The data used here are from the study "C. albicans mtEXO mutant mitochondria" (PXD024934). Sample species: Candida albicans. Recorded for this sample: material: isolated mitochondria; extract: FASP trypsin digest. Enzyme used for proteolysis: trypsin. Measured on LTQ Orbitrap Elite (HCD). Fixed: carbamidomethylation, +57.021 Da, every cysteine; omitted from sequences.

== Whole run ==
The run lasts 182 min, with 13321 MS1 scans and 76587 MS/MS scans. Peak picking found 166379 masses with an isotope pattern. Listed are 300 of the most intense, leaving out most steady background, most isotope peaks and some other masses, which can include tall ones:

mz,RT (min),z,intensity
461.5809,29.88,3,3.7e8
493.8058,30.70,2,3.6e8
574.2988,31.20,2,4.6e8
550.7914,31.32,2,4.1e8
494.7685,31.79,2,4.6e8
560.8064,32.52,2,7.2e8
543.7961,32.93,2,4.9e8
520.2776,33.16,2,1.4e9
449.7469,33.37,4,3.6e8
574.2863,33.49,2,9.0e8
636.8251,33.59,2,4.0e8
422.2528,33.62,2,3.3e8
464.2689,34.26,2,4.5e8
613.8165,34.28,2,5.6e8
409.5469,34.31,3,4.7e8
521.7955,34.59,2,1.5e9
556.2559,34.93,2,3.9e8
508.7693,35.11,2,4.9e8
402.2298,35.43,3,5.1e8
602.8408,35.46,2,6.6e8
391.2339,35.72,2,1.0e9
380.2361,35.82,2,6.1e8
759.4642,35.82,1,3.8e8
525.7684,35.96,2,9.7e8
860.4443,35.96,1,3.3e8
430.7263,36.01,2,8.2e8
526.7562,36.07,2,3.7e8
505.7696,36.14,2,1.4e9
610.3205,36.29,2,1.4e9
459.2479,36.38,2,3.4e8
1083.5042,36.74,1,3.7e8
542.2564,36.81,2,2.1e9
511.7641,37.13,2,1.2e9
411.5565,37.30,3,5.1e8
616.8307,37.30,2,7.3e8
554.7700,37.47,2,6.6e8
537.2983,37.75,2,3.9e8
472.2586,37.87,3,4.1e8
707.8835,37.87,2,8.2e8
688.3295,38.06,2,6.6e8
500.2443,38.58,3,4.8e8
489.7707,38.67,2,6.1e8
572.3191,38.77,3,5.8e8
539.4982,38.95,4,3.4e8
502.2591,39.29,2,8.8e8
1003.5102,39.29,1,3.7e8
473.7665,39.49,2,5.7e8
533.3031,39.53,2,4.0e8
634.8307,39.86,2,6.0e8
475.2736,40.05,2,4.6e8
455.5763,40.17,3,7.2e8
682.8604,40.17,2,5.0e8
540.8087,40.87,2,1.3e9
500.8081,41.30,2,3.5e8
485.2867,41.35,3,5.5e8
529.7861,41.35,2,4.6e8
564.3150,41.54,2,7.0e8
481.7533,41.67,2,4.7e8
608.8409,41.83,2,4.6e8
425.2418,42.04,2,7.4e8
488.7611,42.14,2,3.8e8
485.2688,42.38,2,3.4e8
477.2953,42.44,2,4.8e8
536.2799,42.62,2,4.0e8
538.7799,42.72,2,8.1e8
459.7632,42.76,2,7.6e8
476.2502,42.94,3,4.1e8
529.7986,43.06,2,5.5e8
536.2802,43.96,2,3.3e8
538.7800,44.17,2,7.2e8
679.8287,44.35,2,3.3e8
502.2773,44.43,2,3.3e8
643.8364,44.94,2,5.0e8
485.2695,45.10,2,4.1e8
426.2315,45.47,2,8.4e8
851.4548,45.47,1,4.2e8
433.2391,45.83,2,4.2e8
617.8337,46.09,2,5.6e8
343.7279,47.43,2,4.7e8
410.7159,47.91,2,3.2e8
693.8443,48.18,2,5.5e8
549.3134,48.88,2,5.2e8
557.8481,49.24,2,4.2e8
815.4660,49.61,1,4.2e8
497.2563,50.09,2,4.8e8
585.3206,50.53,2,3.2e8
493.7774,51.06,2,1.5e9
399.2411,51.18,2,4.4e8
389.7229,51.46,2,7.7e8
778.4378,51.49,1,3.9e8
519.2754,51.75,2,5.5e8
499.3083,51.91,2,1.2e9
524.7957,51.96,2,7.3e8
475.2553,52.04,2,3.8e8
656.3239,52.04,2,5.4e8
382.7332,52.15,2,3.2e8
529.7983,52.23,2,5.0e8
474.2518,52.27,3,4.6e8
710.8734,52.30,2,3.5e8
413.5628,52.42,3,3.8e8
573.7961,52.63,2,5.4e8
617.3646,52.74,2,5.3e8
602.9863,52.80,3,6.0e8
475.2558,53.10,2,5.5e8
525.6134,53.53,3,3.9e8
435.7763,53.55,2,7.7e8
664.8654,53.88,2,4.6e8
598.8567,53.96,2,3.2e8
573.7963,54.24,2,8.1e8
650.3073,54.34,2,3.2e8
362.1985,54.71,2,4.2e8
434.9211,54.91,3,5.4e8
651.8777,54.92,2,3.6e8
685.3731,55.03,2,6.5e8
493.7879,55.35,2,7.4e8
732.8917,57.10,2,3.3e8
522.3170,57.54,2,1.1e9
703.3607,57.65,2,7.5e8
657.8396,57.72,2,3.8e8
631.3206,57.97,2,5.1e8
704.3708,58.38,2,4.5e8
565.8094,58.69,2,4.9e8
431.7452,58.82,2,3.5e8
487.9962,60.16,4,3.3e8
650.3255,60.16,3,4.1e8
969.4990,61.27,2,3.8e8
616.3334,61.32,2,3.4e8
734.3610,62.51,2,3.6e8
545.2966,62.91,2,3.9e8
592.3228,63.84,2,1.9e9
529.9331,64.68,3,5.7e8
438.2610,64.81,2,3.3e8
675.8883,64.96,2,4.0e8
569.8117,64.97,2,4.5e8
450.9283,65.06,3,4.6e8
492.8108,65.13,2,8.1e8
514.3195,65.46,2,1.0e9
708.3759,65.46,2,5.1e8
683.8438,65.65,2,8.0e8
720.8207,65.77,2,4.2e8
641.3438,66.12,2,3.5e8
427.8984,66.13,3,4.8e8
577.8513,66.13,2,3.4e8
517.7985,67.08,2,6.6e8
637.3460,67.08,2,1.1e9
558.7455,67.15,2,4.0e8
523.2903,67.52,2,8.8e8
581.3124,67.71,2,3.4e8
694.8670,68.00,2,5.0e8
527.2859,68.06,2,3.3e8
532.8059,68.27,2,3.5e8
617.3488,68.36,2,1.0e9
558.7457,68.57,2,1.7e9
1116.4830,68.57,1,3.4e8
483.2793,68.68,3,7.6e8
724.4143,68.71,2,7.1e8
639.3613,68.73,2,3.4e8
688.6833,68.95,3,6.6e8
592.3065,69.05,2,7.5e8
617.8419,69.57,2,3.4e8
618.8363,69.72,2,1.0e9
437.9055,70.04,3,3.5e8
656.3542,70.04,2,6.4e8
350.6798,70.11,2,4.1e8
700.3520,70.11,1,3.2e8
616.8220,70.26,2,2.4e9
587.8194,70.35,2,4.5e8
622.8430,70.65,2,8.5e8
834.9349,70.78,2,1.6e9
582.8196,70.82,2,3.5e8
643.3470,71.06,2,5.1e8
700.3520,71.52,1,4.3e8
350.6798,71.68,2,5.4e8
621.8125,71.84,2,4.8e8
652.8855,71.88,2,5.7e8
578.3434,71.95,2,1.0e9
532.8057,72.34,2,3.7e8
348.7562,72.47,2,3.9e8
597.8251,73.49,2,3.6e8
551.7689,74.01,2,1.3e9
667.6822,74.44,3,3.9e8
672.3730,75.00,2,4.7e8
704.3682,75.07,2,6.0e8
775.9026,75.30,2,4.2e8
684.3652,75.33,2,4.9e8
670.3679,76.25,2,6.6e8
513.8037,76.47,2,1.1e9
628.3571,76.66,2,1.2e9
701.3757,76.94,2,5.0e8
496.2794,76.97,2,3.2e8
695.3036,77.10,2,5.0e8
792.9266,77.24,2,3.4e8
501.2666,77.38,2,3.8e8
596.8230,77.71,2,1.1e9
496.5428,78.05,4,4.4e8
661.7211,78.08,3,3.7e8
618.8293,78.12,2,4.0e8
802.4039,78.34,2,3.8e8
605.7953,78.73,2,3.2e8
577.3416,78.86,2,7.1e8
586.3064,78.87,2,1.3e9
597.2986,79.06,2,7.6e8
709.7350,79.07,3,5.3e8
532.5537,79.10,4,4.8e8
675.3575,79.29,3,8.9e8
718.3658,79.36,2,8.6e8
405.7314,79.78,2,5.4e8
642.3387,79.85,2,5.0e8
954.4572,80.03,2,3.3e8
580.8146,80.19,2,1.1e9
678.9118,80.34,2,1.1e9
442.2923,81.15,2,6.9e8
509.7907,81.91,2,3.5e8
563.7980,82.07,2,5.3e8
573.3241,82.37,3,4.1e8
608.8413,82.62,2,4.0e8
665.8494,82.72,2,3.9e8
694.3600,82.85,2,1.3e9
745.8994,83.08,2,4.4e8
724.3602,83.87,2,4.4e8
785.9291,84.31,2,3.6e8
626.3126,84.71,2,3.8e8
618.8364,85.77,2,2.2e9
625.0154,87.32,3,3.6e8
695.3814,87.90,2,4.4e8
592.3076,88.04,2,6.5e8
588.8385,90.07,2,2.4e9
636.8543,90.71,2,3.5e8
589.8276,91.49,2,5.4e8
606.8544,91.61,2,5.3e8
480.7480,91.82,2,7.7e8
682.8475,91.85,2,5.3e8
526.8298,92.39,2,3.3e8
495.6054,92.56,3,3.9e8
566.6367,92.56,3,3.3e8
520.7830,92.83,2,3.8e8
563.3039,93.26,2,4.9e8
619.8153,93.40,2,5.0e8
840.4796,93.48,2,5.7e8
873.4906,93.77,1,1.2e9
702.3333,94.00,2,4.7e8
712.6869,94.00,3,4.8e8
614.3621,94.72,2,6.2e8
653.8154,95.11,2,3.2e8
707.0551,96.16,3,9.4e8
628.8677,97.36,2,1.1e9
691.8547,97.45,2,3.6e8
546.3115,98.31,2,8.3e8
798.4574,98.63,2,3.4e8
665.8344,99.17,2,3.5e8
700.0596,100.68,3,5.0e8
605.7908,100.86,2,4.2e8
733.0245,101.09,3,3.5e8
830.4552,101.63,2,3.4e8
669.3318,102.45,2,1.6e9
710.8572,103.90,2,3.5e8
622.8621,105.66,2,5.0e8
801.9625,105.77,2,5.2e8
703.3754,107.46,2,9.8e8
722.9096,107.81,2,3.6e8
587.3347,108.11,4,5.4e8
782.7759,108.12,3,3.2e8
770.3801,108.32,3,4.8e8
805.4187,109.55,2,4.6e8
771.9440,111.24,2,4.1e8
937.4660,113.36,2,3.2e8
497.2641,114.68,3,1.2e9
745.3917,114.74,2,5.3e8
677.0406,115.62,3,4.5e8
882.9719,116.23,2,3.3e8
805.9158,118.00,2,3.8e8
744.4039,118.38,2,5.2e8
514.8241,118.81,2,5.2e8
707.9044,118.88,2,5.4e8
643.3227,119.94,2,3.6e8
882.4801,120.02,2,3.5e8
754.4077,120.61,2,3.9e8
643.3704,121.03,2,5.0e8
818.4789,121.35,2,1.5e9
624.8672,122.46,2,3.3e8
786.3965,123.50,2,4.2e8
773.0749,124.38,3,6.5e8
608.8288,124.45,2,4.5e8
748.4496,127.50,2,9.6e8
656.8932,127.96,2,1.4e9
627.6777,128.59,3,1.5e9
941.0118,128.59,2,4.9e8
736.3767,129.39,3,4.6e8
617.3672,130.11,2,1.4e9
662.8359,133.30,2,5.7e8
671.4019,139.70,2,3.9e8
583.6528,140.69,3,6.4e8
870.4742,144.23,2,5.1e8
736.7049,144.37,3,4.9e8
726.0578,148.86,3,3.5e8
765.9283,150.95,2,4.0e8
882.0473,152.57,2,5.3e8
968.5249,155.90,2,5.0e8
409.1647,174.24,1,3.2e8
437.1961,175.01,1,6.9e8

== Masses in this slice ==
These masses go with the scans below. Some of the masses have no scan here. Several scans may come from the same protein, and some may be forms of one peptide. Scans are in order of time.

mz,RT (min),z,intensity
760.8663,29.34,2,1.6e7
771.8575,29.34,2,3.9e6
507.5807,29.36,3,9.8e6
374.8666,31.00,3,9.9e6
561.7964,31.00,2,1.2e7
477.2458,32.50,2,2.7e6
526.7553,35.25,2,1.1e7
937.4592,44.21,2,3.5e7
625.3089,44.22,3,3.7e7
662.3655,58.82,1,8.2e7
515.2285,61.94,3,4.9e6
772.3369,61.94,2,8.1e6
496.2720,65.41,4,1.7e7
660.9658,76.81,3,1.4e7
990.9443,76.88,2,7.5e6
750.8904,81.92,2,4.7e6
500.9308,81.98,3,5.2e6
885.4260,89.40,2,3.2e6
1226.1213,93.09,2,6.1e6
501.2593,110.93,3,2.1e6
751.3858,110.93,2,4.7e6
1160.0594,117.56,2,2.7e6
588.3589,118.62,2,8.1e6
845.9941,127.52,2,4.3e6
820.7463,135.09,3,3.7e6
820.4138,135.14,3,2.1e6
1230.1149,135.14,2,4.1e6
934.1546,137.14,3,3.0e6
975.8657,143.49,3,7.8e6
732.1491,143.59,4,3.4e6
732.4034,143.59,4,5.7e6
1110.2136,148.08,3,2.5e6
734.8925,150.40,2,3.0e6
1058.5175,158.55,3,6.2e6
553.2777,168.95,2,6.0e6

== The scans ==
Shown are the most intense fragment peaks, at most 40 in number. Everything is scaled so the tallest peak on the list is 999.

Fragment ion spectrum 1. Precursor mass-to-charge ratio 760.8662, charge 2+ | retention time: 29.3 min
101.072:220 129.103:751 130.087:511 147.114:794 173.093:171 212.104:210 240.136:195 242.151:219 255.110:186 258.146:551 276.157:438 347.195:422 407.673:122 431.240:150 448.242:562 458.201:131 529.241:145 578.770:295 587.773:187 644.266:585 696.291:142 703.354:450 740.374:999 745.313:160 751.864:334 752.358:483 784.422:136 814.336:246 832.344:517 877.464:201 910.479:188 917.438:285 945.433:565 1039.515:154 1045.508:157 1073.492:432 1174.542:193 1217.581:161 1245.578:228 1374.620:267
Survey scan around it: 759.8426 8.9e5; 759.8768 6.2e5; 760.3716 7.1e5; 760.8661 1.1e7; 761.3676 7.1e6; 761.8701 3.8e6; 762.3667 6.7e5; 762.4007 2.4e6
Top candidate: DRGEADTSLQTAEK
Posterior probability: 99%
Ions assigned: 101.072 is imm(Q); 129.103 is y1-H2O; 130.087 is y1-NH3; 147.114 is y1; 173.093 is internal TA; 242.151 is internal LQ; 255.110 is b2-NH3; 258.146 is y2-H2O; 276.157 is y2; 347.195 is y3; 407.673 is b8-H2O++; 448.242 is y4; 458.201 is b4; 529.241 is b5; 578.770 is b11-H2O++; 587.773 is b11++; 644.266 is b6; 703.354 is y13++; 745.313 is b7; 751.864 is p-H2O++; 752.358 is p-NH3++; 814.336 is b8-H2O; 832.344 is b8; 877.464 is y8; 917.438 is a9; 945.433 is b9; 1073.492 is b10; 1174.542 is b11; 1217.581 is a12; 1245.578 is b12; 1374.620 is b13

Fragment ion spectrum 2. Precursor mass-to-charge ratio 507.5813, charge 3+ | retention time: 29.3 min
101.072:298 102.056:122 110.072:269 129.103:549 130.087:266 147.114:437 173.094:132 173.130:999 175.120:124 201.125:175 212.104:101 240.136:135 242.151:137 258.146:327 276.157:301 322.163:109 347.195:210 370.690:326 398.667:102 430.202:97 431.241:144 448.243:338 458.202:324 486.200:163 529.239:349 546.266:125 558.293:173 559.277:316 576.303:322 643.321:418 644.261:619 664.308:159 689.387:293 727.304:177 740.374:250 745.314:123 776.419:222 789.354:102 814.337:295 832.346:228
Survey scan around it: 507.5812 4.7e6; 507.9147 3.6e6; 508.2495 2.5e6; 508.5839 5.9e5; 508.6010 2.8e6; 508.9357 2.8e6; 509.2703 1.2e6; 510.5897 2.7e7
Same neutral mass as scan 1, at another charge and at about the same time. Shared peaks include scan 1's b5, b6, b7, b8, y1, y2, y3 and y4.
Top candidate: DRGEADTSLQTAEK
Posterior probability: 99%
Ions assigned: 101.072 is imm(Q); 102.056 is imm(E); 129.103 is y1-H2O; 130.087 is y1-NH3; 147.114 is y1; 173.094 is internal TA; 173.130 is internal SL-CO; 201.125 is internal SL; 242.151 is internal LQ; 258.146 is y2-H2O; 276.157 is y2; 347.195 is y3; 448.243 is y4; 458.202 is b4; 529.239 is b5; 558.293 is y5-H2O; 559.277 is y5-NH3; 576.303 is y5; 644.261 is b6; 689.387 is y6; 727.304 is b7-H2O; 745.314 is b7; 776.419 is y7; 814.337 is b8-H2O; 832.346 is b8

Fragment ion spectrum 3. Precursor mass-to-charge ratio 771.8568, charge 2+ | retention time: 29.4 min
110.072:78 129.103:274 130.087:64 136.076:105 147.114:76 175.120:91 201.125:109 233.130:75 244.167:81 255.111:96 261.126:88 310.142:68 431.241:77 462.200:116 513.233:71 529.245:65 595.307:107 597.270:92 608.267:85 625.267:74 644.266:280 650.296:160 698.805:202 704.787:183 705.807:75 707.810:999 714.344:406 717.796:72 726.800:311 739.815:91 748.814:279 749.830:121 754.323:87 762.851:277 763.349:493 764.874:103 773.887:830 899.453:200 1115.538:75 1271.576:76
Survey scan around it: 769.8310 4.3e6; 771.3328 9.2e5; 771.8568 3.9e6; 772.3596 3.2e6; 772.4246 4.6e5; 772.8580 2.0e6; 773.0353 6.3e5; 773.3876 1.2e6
Top candidate: DRGEADTSLQTAEK, carrying a sodium ion in place of a proton (+21.982 Da) at an undetermined site
Posterior probability: 40%
Ions assigned: 129.103 is y1-H2O; 130.087 is y1-NH3; 147.114 is y1; 255.111 is b2-NH3; 529.245 is b5; 644.266 is b6; 698.805 is b13++; 714.344 is y13++; 762.851 is p-H2O++; 763.349 is p-NH3++; 899.453 is y8; 1271.576 is y12

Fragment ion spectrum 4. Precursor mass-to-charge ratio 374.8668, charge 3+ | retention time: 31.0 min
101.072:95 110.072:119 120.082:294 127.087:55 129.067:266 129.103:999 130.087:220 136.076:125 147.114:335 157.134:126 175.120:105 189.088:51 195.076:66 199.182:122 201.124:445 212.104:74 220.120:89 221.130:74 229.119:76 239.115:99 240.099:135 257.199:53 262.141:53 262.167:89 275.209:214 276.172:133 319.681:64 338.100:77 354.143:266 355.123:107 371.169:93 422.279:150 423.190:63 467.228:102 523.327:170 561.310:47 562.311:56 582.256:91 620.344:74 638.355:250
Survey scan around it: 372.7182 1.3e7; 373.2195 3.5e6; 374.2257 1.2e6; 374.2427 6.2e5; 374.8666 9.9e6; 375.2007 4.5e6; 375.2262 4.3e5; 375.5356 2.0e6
Top candidate: QQDIDTFKK
Posterior probability: 99%
Ions assigned: 101.072 is a1; 120.082 is imm(F); 129.103 is y1-H2O; 130.087 is y1-NH3; 147.114 is y1; 201.124 is internal DI-CO; 229.119 is internal DI; 239.115 is b2-H2O; 240.099 is b2-NH3; 257.199 is y2-H2O; 262.167 is y4++; 275.209 is y2; 276.172 is internal FK; 319.681 is y5++; 354.143 is b3-H2O; 355.123 is b3-NH3; 422.279 is y3; 467.228 is b4-H2O; 523.327 is y4; 582.256 is b5-H2O; 620.344 is y5-H2O; 638.355 is y5

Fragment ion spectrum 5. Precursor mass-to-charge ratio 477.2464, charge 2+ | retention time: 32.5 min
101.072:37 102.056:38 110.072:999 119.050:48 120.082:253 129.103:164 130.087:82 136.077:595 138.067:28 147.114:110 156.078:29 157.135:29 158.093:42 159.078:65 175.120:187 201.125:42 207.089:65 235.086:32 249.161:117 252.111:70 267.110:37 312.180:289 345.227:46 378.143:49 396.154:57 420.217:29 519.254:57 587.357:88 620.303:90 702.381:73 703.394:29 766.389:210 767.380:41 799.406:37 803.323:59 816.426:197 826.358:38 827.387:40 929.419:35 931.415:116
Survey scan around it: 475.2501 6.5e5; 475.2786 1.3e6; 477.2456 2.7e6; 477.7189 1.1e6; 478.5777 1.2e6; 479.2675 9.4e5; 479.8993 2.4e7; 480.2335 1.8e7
Top candidate: HNDLEIGR
Posterior probability: 99%
Ions assigned: 102.056 is imm(E); 110.072 is imm(H); 158.093 is y1-NH3; 175.120 is y1; 235.086 is b2-NH3; 252.111 is b2; 345.227 is y3; 587.357 is y5; 702.381 is y6; 799.406 is y7-NH3; 816.426 is y7

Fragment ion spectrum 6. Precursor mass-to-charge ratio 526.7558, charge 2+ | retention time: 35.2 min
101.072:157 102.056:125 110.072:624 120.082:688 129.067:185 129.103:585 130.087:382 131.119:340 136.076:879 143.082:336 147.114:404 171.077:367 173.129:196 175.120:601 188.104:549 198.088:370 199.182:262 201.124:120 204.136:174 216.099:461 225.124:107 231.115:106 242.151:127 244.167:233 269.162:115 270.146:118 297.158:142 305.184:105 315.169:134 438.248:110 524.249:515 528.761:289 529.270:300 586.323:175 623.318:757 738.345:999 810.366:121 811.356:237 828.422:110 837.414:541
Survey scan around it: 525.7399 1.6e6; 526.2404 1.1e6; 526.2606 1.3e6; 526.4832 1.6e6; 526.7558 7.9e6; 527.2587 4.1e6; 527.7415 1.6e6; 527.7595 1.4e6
Top candidate: NTVDVGYER
Posterior probability: 99%
Ions assigned: 102.056 is imm(E); 136.076 is imm(Y); 173.129 is internal TV-CO; 175.120 is y1; 188.104 is a2; 198.088 is b2-H2O; 201.124 is internal TV; 216.099 is b2; 297.158 is b3-H2O; 315.169 is b3; 524.249 is y4; 529.270 is b5; 623.318 is y5; 738.345 is y6; 837.414 is y7

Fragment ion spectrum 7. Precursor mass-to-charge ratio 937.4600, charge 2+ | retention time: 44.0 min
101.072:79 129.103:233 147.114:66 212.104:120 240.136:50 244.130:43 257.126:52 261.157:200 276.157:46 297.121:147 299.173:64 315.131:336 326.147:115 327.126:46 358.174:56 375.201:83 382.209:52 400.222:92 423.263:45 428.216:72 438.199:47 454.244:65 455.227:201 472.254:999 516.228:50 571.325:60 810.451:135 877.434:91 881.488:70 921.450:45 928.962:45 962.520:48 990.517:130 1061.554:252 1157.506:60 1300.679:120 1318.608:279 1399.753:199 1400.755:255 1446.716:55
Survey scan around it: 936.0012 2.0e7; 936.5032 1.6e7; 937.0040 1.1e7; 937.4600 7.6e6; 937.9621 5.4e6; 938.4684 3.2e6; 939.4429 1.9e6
Top candidate: EANIKPATDDEATEIEK
Posterior probability: 90%
Ions assigned: 129.103 is y1-H2O; 147.114 is y1; 276.157 is y2; 297.121 is b3-H2O; 315.131 is b3; 400.222 is a4; 428.216 is b4; 516.228 is y9-H2O++; 1318.608 is y12; 1446.716 is y13
Probably mixed in: GLQQQGQHLAPAAVPNNK, charge 2, m/z 936.00; its peaks: 261.157 is y2; 299.173 is b3; 375.201 is y3; 472.254 is y4; 571.325 is y5; 810.451 is y8; 877.434 is b8; 881.488 is y9; 990.517 is b9; 1061.554 is b10; 1300.679 is b13; 1399.753 is b14

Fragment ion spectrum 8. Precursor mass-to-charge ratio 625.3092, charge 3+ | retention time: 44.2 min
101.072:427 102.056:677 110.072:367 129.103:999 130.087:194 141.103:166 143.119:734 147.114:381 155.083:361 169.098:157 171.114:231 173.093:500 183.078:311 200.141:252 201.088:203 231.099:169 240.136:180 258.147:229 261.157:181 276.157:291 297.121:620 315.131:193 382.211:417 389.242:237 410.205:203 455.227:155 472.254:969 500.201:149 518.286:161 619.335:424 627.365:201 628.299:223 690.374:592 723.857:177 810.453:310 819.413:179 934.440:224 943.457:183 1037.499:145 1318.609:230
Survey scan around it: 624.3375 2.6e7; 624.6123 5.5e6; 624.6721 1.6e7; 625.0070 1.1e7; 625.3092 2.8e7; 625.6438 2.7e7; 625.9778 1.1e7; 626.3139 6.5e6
The same neutral mass as scan 7, at another charge and at about the same time. Recurring here: that scan's b3, y1, y2 and y12.
Top candidate: EANIKPATDDEATEIEK
Posterior probability: 99%
Ions assigned: 102.056 is a1; 129.103 is y1-H2O; 130.087 is y1-NH3; 141.103 is internal PA-CO; 147.114 is y1; 169.098 is internal PA; 173.093 is a2; 183.078 is b2-H2O; 201.088 is b2; 231.099 is internal TE; 258.147 is y2-H2O; 276.157 is y2; 297.121 is b3-H2O; 315.131 is b3; 389.242 is y3; 500.201 is internal PATDD; 518.286 is y4; 619.335 is y5; 628.299 is b12++; 690.374 is y6; 723.857 is y13++; 819.413 is y7; 934.440 is y8; 1037.499 is b10-H2O; 1318.609 is y12

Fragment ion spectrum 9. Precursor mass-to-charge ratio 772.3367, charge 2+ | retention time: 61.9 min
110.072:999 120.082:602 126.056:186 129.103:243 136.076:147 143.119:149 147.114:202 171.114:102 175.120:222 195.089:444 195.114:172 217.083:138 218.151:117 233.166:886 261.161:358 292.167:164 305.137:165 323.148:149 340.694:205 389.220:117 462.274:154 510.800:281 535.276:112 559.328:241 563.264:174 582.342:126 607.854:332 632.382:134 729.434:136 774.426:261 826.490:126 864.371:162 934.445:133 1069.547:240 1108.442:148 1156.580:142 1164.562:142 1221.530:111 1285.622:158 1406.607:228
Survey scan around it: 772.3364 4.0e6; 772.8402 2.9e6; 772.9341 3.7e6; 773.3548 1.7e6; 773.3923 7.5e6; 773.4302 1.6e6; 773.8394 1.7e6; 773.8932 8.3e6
Top candidate: HGQIEDWDQMER
Posterior probability: 99%
Ions assigned: 110.072 is imm(H); 175.120 is y1; 195.089 is b2; 305.137 is b3-H2O; 323.148 is b3; 563.264 is y4; 864.371 is y6; 1108.442 is y8; 1221.530 is y9; 1406.607 is y11

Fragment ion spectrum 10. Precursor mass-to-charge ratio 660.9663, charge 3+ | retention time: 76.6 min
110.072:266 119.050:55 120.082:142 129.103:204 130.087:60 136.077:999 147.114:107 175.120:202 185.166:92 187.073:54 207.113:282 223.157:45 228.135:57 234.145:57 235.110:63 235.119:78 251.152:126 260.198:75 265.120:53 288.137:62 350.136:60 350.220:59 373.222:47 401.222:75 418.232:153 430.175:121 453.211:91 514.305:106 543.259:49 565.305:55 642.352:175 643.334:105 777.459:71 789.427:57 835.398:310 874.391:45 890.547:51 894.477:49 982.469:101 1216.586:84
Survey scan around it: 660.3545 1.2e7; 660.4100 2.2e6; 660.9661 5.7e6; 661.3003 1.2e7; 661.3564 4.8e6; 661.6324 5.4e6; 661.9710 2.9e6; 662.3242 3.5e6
Top candidate: YADAETNPHFPGIDYDR
Posterior probability: 90%
Ions assigned: 110.072 is imm(H); 120.082 is imm(F); 136.077 is imm(Y); 175.120 is y1; 187.073 is internal AD; 207.113 is a2; 235.110 is b2; 235.119 is internal PH; 350.136 is b3; 453.211 is y3; 835.398 is y7; 982.469 is y8; 1216.586 is y10
Probably mixed in: YEHLVLFPSSK, charge 2, m/z 660.36; its peaks: 147.114 is y1; 234.145 is y2; 418.232 is y4; 430.175 is b3; 543.259 is b4; 565.305 is y5; 777.459 is y7

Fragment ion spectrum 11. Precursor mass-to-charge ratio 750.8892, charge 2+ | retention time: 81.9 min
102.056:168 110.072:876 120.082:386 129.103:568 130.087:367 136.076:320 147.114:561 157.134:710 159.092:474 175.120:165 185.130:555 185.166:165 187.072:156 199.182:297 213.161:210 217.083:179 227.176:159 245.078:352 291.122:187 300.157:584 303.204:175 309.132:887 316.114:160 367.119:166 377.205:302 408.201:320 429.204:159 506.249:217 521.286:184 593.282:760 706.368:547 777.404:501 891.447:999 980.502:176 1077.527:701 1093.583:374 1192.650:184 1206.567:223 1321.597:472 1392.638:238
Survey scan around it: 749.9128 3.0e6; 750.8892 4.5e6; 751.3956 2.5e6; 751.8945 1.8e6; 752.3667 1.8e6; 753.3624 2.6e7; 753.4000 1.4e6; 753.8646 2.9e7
Top candidate: NGHVLVEEFDTLK
Posterior probability: 90%
Ions assigned: 102.056 is imm(E); 110.072 is imm(H); 120.082 is imm(F); 129.103 is y1-H2O; 130.087 is y1-NH3; 147.114 is y1; 291.122 is b3-H2O; 309.132 is b3; 408.201 is b4; 521.286 is b5; 980.502 is y8; 1093.583 is y9; 1192.650 is y10

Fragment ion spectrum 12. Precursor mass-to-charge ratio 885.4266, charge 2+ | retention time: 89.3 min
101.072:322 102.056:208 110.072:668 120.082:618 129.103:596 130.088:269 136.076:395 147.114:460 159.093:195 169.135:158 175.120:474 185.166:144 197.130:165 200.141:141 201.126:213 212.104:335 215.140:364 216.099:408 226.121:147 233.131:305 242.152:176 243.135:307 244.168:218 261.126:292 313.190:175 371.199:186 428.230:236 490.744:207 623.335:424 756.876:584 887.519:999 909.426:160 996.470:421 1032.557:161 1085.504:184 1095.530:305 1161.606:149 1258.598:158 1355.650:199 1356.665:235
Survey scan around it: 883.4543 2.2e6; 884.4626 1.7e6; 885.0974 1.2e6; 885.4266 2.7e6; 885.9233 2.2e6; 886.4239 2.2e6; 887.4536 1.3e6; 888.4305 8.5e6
Top candidate: LEGDPYVSGAQDYLDK
Posterior probability: 90%
Ions assigned: 101.072 is imm(Q); 102.056 is imm(E); 129.103 is y1-H2O; 130.088 is y1-NH3; 136.076 is imm(Y); 147.114 is y1; 215.140 is a2; 216.099 is internal SGA; 243.135 is b2; 909.426 is y8; 996.470 is y9; 1095.530 is y10; 1258.598 is y11; 1355.650 is y12; 1356.665 is y12 isotope

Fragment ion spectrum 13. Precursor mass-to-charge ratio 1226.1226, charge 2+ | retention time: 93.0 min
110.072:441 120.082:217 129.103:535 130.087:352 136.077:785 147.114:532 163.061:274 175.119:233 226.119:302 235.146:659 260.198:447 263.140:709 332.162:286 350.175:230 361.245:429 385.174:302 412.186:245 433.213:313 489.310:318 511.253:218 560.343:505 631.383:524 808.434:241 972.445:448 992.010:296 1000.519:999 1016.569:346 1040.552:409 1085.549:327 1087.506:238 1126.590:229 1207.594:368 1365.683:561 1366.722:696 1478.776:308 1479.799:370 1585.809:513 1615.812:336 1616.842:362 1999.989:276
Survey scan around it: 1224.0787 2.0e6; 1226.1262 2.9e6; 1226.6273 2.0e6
Top candidate: unknown

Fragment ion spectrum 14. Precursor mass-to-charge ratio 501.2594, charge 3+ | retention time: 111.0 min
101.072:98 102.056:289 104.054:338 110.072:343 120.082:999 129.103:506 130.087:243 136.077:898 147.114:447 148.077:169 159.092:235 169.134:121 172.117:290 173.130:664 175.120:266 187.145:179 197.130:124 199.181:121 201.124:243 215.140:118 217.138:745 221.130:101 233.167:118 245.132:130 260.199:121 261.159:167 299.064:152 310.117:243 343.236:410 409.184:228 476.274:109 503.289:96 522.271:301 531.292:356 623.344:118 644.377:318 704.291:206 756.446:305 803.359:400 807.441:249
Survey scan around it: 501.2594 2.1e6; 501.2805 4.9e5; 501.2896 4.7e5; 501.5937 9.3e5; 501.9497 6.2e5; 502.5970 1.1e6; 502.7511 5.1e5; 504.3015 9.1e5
Compared with scan 11, the neutral mass is about 0.99 Da heavier. Recurring here: that scan's y1. Moved by the same mass: scan 11's b3 to 310.117, b4 to 409.184, b5 to 522.271.
Top candidate: N[Deamidated]GHVLVEEFDTLK
Posterior probability: 98%
Ions assigned: 102.056 is imm(E); 110.072 is imm(H); 120.082 is imm(F); 129.103 is y1-H2O; 130.087 is y1-NH3; 147.114 is y1; 260.199 is y2; 310.117 is b3; 343.236 is y3-H2O; 409.184 is b4; 476.274 is y4; 522.271 is b5; 623.344 is y5

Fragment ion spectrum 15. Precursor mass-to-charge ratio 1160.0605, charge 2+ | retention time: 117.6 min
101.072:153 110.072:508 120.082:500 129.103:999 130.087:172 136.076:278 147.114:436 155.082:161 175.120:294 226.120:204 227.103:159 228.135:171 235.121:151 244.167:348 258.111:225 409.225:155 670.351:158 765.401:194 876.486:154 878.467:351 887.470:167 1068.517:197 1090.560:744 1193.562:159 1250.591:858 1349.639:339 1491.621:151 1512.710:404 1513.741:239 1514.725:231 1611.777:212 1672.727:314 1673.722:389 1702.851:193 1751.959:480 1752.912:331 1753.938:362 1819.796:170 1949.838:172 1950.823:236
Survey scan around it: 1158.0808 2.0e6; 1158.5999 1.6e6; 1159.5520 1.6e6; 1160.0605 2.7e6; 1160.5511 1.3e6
Top candidate: IKQEFCYVCPDIVQEFSR via the M+1 peak
Posterior probability: 98%
Ions assigned: 101.072 is imm(Q); 120.082 is imm(F); 136.076 is imm(Y); 175.120 is y1; 409.225 is y3; 765.401 is y6; 878.467 is y7; 1068.517 is b8; 1090.560 is y9; 1250.591 is y10; 1349.639 is y11; 1512.710 is y12; 1672.727 is y13; 1673.722 is y13 isotope; 1819.796 is y14

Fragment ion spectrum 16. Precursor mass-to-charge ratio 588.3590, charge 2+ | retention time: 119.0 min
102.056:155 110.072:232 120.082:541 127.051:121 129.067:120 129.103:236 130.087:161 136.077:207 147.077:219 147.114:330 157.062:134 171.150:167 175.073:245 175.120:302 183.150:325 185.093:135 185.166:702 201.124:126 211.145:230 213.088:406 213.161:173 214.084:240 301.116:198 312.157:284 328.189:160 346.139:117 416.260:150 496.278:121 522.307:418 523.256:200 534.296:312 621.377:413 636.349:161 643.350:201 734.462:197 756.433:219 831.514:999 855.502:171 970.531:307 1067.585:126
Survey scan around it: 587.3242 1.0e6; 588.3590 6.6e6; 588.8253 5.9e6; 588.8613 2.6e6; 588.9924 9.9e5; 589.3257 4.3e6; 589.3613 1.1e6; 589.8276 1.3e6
Top candidate: IVDLTFVLQK
Posterior probability: 90%
Ions assigned: 120.082 is imm(F); 129.103 is y1-H2O; 130.087 is y1-NH3; 147.114 is y1; 185.166 is a2; 213.161 is b2; 328.189 is b3; 416.260 is y7-NH3++; 831.514 is y7-NH3

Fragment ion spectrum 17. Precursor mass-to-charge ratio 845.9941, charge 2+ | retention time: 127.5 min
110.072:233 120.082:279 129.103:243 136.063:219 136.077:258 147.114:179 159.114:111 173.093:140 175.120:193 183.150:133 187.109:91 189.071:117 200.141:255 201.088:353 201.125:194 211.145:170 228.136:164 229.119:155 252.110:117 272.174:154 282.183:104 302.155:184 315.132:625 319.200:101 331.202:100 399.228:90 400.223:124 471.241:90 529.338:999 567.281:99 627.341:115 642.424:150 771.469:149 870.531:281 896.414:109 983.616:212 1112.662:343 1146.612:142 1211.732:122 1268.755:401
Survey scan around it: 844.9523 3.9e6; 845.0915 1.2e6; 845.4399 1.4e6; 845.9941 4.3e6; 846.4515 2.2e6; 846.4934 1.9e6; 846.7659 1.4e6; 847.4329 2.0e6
Top candidate: HNSISEDIPIVIILK
Posterior probability: 45%
Ions assigned: 110.072 is imm(H); 129.103 is y1-H2O; 147.114 is y1; 252.110 is b2; 896.414 is b8

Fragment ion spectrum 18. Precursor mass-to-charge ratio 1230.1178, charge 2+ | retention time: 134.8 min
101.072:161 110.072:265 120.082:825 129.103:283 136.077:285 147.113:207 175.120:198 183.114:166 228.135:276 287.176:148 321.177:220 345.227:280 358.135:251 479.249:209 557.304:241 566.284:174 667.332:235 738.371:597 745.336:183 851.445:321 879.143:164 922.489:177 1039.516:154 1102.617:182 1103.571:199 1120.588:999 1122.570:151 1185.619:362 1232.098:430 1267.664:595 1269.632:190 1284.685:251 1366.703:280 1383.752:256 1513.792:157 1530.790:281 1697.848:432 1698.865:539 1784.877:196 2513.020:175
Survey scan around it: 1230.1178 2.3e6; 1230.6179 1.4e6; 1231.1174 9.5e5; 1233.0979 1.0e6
Top candidate: LGFAGNDSPSFVFPTAIATSSASSK
Posterior probability: 99%
Ions assigned: 120.082 is imm(F); 129.103 is y1-H2O; 147.113 is y1; 321.177 is y3; 358.135 is internal AGND; 479.249 is y5; 566.284 is y6; 667.332 is y7; 738.371 is y8; 851.445 is y9; 922.489 is y10; 1103.571 is y12-NH3; 1120.588 is y12; 1267.664 is y13; 1366.703 is y14; 1513.792 is y15; 1697.848 is y17; 1698.865 is y17 isotope; 1784.877 is y18

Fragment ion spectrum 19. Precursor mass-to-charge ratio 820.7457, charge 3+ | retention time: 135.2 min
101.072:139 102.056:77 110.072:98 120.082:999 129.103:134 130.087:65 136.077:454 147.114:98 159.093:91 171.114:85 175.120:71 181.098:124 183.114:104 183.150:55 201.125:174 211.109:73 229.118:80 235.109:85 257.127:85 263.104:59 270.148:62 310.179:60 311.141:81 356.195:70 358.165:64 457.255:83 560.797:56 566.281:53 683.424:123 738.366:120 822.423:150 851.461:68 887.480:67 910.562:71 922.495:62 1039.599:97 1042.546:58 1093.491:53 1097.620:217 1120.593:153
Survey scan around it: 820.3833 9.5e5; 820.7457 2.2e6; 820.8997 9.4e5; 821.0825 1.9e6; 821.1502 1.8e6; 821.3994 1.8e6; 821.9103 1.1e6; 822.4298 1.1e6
Top candidate: LGFAGNDSPSFVFPTAIATSSASSK via the M+1 peak
Posterior probability: 90%
Ions assigned: 120.082 is imm(F); 129.103 is y1-H2O; 130.087 is y1-NH3; 147.114 is y1; 171.114 is b2; 270.148 is internal PTA; 560.797 is y12++; 566.281 is y6; 738.366 is y8; 851.461 is y9; 922.495 is y10; 1093.491 is b11; 1120.593 is y12

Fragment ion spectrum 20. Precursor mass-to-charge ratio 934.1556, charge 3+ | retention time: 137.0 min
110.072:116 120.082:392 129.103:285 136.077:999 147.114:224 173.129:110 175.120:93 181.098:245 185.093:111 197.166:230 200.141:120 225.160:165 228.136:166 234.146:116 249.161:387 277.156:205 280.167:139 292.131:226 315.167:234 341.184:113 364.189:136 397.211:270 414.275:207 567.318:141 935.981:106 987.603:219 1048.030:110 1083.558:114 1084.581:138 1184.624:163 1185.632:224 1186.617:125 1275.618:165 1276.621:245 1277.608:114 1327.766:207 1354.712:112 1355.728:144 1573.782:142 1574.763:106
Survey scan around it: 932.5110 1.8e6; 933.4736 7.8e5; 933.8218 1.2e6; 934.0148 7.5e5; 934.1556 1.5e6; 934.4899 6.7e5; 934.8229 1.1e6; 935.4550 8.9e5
Top candidate: IYSLNIICDESYPDKPPIVTFVSK via the M+2 peak
Posterior probability: 85%
Ions assigned: 120.082 is imm(F); 129.103 is y1-H2O; 136.077 is imm(Y); 147.114 is y1; 234.146 is y2; 249.161 is a2; 277.156 is b2; 315.167 is internal SLN; 341.184 is internal PDK; 364.189 is b3; 1048.030 is y18++; 1327.766 is y12

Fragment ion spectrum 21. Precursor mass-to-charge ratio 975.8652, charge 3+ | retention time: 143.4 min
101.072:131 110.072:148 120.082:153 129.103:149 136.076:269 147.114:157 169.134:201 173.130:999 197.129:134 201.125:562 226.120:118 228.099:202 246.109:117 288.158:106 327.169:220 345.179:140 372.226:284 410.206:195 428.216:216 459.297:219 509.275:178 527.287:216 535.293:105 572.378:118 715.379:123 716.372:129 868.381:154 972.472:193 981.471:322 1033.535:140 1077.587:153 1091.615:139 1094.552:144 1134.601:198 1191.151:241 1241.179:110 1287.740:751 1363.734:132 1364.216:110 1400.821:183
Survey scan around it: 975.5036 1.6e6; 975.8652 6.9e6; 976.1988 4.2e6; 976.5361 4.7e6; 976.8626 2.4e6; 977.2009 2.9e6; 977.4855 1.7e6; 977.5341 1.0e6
Top candidate: SLSGTVIDSGDGVTHVIPVAEGYVIGAAIK
Posterior probability: 90%
Ions assigned: 110.072 is imm(H); 129.103 is y1-H2O; 136.076 is imm(Y); 147.114 is y1; 169.134 is internal PV-CO; 173.130 is a2; 197.129 is internal PV; 201.125 is b2; 228.099 is internal SGT-H2O; 246.109 is internal SGT; 288.158 is b3; 327.169 is b4-H2O; 345.179 is b4; 428.216 is b5-H2O; 459.297 is y5; 527.287 is b6-H2O; 572.378 is y6; 1091.615 is y11; 1134.601 is y23++; 1191.151 is y24++; 1287.740 is y13; 1400.821 is y14

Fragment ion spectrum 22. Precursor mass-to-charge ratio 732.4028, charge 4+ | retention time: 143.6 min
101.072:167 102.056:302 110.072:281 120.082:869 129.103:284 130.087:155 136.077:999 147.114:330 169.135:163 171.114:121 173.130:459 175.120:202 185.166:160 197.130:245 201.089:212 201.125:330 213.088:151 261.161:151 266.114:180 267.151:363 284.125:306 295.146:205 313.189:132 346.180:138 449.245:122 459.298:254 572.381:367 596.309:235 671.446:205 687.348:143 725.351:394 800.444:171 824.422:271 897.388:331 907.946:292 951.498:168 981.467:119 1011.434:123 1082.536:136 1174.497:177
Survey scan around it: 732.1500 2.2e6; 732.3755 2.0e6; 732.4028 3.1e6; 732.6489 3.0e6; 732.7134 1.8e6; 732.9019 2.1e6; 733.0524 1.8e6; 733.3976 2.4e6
Top candidate: SLSGTVIDSGDGVTHVIPVAEGYVIGAAIK via the M+1 peak
Posterior probability: 60%
Ions assigned: 102.056 is imm(E); 110.072 is imm(H); 129.103 is y1-H2O; 130.087 is y1-NH3; 136.077 is imm(Y); 147.114 is y1; 173.130 is a2; 201.125 is b2; 313.189 is internal IGAA; 459.298 is y5; 572.381 is y6; 671.446 is y7

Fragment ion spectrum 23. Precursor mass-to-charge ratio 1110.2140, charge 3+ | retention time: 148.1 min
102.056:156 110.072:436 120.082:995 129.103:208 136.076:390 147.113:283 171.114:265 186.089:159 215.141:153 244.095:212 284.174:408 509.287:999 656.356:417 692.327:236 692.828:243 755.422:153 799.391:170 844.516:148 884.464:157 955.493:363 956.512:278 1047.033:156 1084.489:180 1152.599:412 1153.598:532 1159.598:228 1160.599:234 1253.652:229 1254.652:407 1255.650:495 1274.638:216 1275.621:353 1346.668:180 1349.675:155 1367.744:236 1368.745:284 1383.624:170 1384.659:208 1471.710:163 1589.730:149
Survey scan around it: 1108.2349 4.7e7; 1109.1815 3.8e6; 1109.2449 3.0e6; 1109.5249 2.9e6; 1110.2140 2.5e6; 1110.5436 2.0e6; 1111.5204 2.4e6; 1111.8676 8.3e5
Top candidate: RGLEDLDFYIGDEALEAASGSQYGLHYPIK via the M+1 peak
Posterior probability: 35%
Ions assigned: 102.056 is imm(E); 110.072 is imm(H); 120.082 is imm(F); 129.103 is y1-H2O; 136.076 is imm(Y); 147.113 is y1; 799.391 is b7; 1349.675 is y12

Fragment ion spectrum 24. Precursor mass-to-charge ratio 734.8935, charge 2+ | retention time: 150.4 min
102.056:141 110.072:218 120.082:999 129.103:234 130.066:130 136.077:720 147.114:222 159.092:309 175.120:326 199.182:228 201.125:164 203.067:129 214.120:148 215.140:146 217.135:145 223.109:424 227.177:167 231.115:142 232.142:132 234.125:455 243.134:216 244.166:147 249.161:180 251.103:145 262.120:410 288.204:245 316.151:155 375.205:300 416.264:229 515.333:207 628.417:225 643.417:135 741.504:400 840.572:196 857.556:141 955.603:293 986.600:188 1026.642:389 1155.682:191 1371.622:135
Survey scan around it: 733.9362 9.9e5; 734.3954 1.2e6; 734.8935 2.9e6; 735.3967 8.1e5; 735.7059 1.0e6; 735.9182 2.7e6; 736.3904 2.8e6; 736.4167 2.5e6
Top candidate: SYTMETILLELR
Posterior probability: 99%
Ions assigned: 102.056 is imm(E); 136.077 is imm(Y); 175.120 is y1; 223.109 is a2; 251.103 is b2; 288.204 is y2; 643.417 is y5; 857.556 is y7; 986.600 is y8

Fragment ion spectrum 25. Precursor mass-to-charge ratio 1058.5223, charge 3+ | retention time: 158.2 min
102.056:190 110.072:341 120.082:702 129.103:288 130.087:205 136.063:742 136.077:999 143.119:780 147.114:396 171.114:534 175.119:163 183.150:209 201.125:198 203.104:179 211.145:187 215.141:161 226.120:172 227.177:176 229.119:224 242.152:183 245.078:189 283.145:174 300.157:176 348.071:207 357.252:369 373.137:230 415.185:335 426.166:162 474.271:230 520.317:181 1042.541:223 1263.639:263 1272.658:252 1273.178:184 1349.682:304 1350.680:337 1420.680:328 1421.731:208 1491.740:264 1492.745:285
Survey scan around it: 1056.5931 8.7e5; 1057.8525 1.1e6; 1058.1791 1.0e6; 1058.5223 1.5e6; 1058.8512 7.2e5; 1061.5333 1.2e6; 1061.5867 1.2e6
Top candidate: GLEDLDFYIGDEALEAASGSQ[Deamidated]YGLHYPIK via the M+1 peak
Posterior probability: 85%
Lower-ranked matches: GLEDLDFYIGDEALEAASGSQYGLHYPIK via the M+2 peak 5%
Ions assigned, taking the likeliest candidate: 102.056 is imm(E); 110.072 is imm(H); 120.082 is imm(F); 129.103 is y1-H2O; 130.087 is y1-NH3; 136.077 is imm(Y); 143.119 is a2; 147.114 is y1; 171.114 is b2; 183.150 is internal PI-CO; 201.125 is internal DL-CO; 211.145 is internal PI; 229.119 is internal DL; 245.078 is internal ED; 300.157 is b3; 357.252 is y3; 373.137 is internal GDEA; 415.185 is b4; 426.166 is internal DFY; 520.317 is y4; 1263.639 is y11; 1350.680 is y12; 1492.745 is y14

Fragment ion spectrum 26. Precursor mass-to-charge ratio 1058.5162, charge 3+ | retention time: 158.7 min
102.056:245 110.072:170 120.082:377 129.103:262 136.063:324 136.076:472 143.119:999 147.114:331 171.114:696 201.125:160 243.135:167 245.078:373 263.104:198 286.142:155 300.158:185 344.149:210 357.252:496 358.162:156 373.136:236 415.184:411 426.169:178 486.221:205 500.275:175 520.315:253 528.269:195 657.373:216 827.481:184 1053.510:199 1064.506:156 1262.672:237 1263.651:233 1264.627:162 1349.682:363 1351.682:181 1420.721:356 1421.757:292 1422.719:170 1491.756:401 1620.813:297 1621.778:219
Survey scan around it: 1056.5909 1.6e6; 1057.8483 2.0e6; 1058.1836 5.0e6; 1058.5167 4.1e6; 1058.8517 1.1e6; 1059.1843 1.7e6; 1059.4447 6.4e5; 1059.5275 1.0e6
Top candidate: GLEDLDFYIGDEALEAASGSQYGLHYPIK via the M+2 peak
Posterior probability: 99%
Ions assigned: 102.056 is imm(E); 110.072 is imm(H); 120.082 is imm(F); 129.103 is y1-H2O; 136.076 is imm(Y); 143.119 is a2; 147.114 is y1; 171.114 is b2; 243.135 is internal LE; 245.078 is internal ED; 263.104 is internal DF; 286.142 is internal IGD; 300.158 is b3; 344.149 is internal DLD; 357.252 is y3; 358.162 is internal LED; 373.136 is internal GDEA; 415.184 is b4; 426.169 is internal DFY; 500.275 is a5; 520.315 is y4; 528.269 is b5; 657.373 is y5; 827.481 is y7; 1053.510 is y20++; 1262.672 is y11; 1349.682 is y12; 1420.721 is y13; 1491.756 is y14; 1620.813 is y15

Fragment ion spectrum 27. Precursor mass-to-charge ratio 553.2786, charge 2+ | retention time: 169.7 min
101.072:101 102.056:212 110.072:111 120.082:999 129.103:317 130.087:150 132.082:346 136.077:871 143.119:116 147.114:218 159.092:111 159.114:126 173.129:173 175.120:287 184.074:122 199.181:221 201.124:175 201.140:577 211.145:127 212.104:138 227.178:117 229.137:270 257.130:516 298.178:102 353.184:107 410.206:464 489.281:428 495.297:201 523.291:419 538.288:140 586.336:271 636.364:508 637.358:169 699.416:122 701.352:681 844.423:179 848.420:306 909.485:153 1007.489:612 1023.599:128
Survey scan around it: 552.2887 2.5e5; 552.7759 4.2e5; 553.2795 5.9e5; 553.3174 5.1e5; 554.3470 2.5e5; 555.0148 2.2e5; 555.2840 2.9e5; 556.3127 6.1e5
Top candidate: no peptide assigned

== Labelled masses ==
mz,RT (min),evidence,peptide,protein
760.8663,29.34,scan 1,DRGEADTSLQTAEK,ARP3
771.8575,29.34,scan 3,"DRGEADTSLQTAEK and a sodium ion in place of a proton (+21.982 Da), position not fixed by the fragments (only a guess)","ARP3, if the peptide is right"
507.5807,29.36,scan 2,DRGEADTSLQTAEK,ARP3
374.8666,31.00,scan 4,QQDIDTFKK,Endoplasmic reticulum transmembrane protein (Q59UQ1)
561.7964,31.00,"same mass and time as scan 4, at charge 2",QQDIDTFKK,Endoplasmic reticulum transmembrane protein (Q59UQ1)
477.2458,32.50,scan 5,HNDLEIGR,DNA-directed RNA polymerase subunit beta (Q59M52)
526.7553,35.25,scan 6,NTVDVGYER,ARP3
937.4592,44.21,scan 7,EANIKPATDDEATEIEK,Endoplasmic reticulum transmembrane protein (Q59UQ1)
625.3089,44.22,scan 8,EANIKPATDDEATEIEK,Endoplasmic reticulum transmembrane protein (Q59UQ1)
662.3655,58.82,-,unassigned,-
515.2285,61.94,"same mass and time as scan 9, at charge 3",HGQIEDWDQMER,ARP3
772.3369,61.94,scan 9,HGQIEDWDQMER,ARP3
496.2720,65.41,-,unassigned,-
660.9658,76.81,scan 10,YADAETNPHFPGIDYDR,Endoplasmic reticulum transmembrane protein (Q59UQ1)
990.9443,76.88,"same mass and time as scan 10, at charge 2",YADAETNPHFPGIDYDR,Endoplasmic reticulum transmembrane protein (Q59UQ1)
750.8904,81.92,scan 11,NGHVLVEEFDTLK,MMS2
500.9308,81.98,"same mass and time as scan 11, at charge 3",NGHVLVEEFDTLK,MMS2
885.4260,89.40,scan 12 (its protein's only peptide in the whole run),LEGDPYVSGAQDYLDK,EXG2 (rests on one peptide)
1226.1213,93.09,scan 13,unassigned,-
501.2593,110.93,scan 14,N[Deamidated]GHVLVEEFDTLK,MMS2
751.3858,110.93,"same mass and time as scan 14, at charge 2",N[Deamidated]GHVLVEEFDTLK,MMS2
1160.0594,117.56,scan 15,IKQEFCYVCPDIVQEFSR via the M+1 peak,ARP3
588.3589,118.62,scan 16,IVDLTFVLQK,Endoplasmic reticulum transmembrane protein (Q59UQ1)
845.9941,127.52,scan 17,HNSISEDIPIVIILK (only a guess),"DNA-directed RNA polymerase subunit beta (Q59M52), if the peptide is right"
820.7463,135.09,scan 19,LGFAGNDSPSFVFPTAIATSSASSK via the M+1 peak,ARP3
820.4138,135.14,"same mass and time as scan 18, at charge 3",LGFAGNDSPSFVFPTAIATSSASSK,ARP3
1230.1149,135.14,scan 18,LGFAGNDSPSFVFPTAIATSSASSK,ARP3
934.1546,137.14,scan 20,IYSLNIICDESYPDKPPIVTFVSK via the M+2 peak,MMS2
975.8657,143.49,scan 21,SLSGTVIDSGDGVTHVIPVAEGYVIGAAIK,ARP3
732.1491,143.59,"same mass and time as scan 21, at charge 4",SLSGTVIDSGDGVTHVIPVAEGYVIGAAIK,ARP3
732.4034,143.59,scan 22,SLSGTVIDSGDGVTHVIPVAEGYVIGAAIK via the M+1 peak (uncertain),"ARP3, if the peptide is right"
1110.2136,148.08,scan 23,RGLEDLDFYIGDEALEAASGSQYGLHYPIK via the M+1 peak (only a guess),"ARP3, if the peptide is right"
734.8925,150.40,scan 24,SYTMETILLELR,MMS2
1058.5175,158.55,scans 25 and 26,GLEDLDFYIGDEALEAASGSQYGLHYPIK via the M+2 peak,ARP3
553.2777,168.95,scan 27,unassigned,-

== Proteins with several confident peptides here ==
- Scans 1, 2, 6, 9, 15, 18, 19, 21, 25 and 26: 7 peptides of Actin-related protein 3 (ARP3, Q59Z11). These scans cover residues 19-43, 58-98, 169-198, 217-248 and 271-279 of its 419 residues. Scans 3, 22 and 23 may belong here too.
- Scans 4, 7, 8, 10 and 16: 4 peptides of Endoplasmic reticulum transmembrane protein (CAALFM_C400410WA, Q59UQ1). These scans cover residues 34-43, 72-88, 131-147 and 156-164 of its 186 residues.
- Scans 11, 14, 20 and 24: 3 peptides of E2 ubiquitin-conjugating protein (MMS2, A0A1D8PFF9). These scans cover residues 57-80, 89-101 and 106-117 of its 137 residues.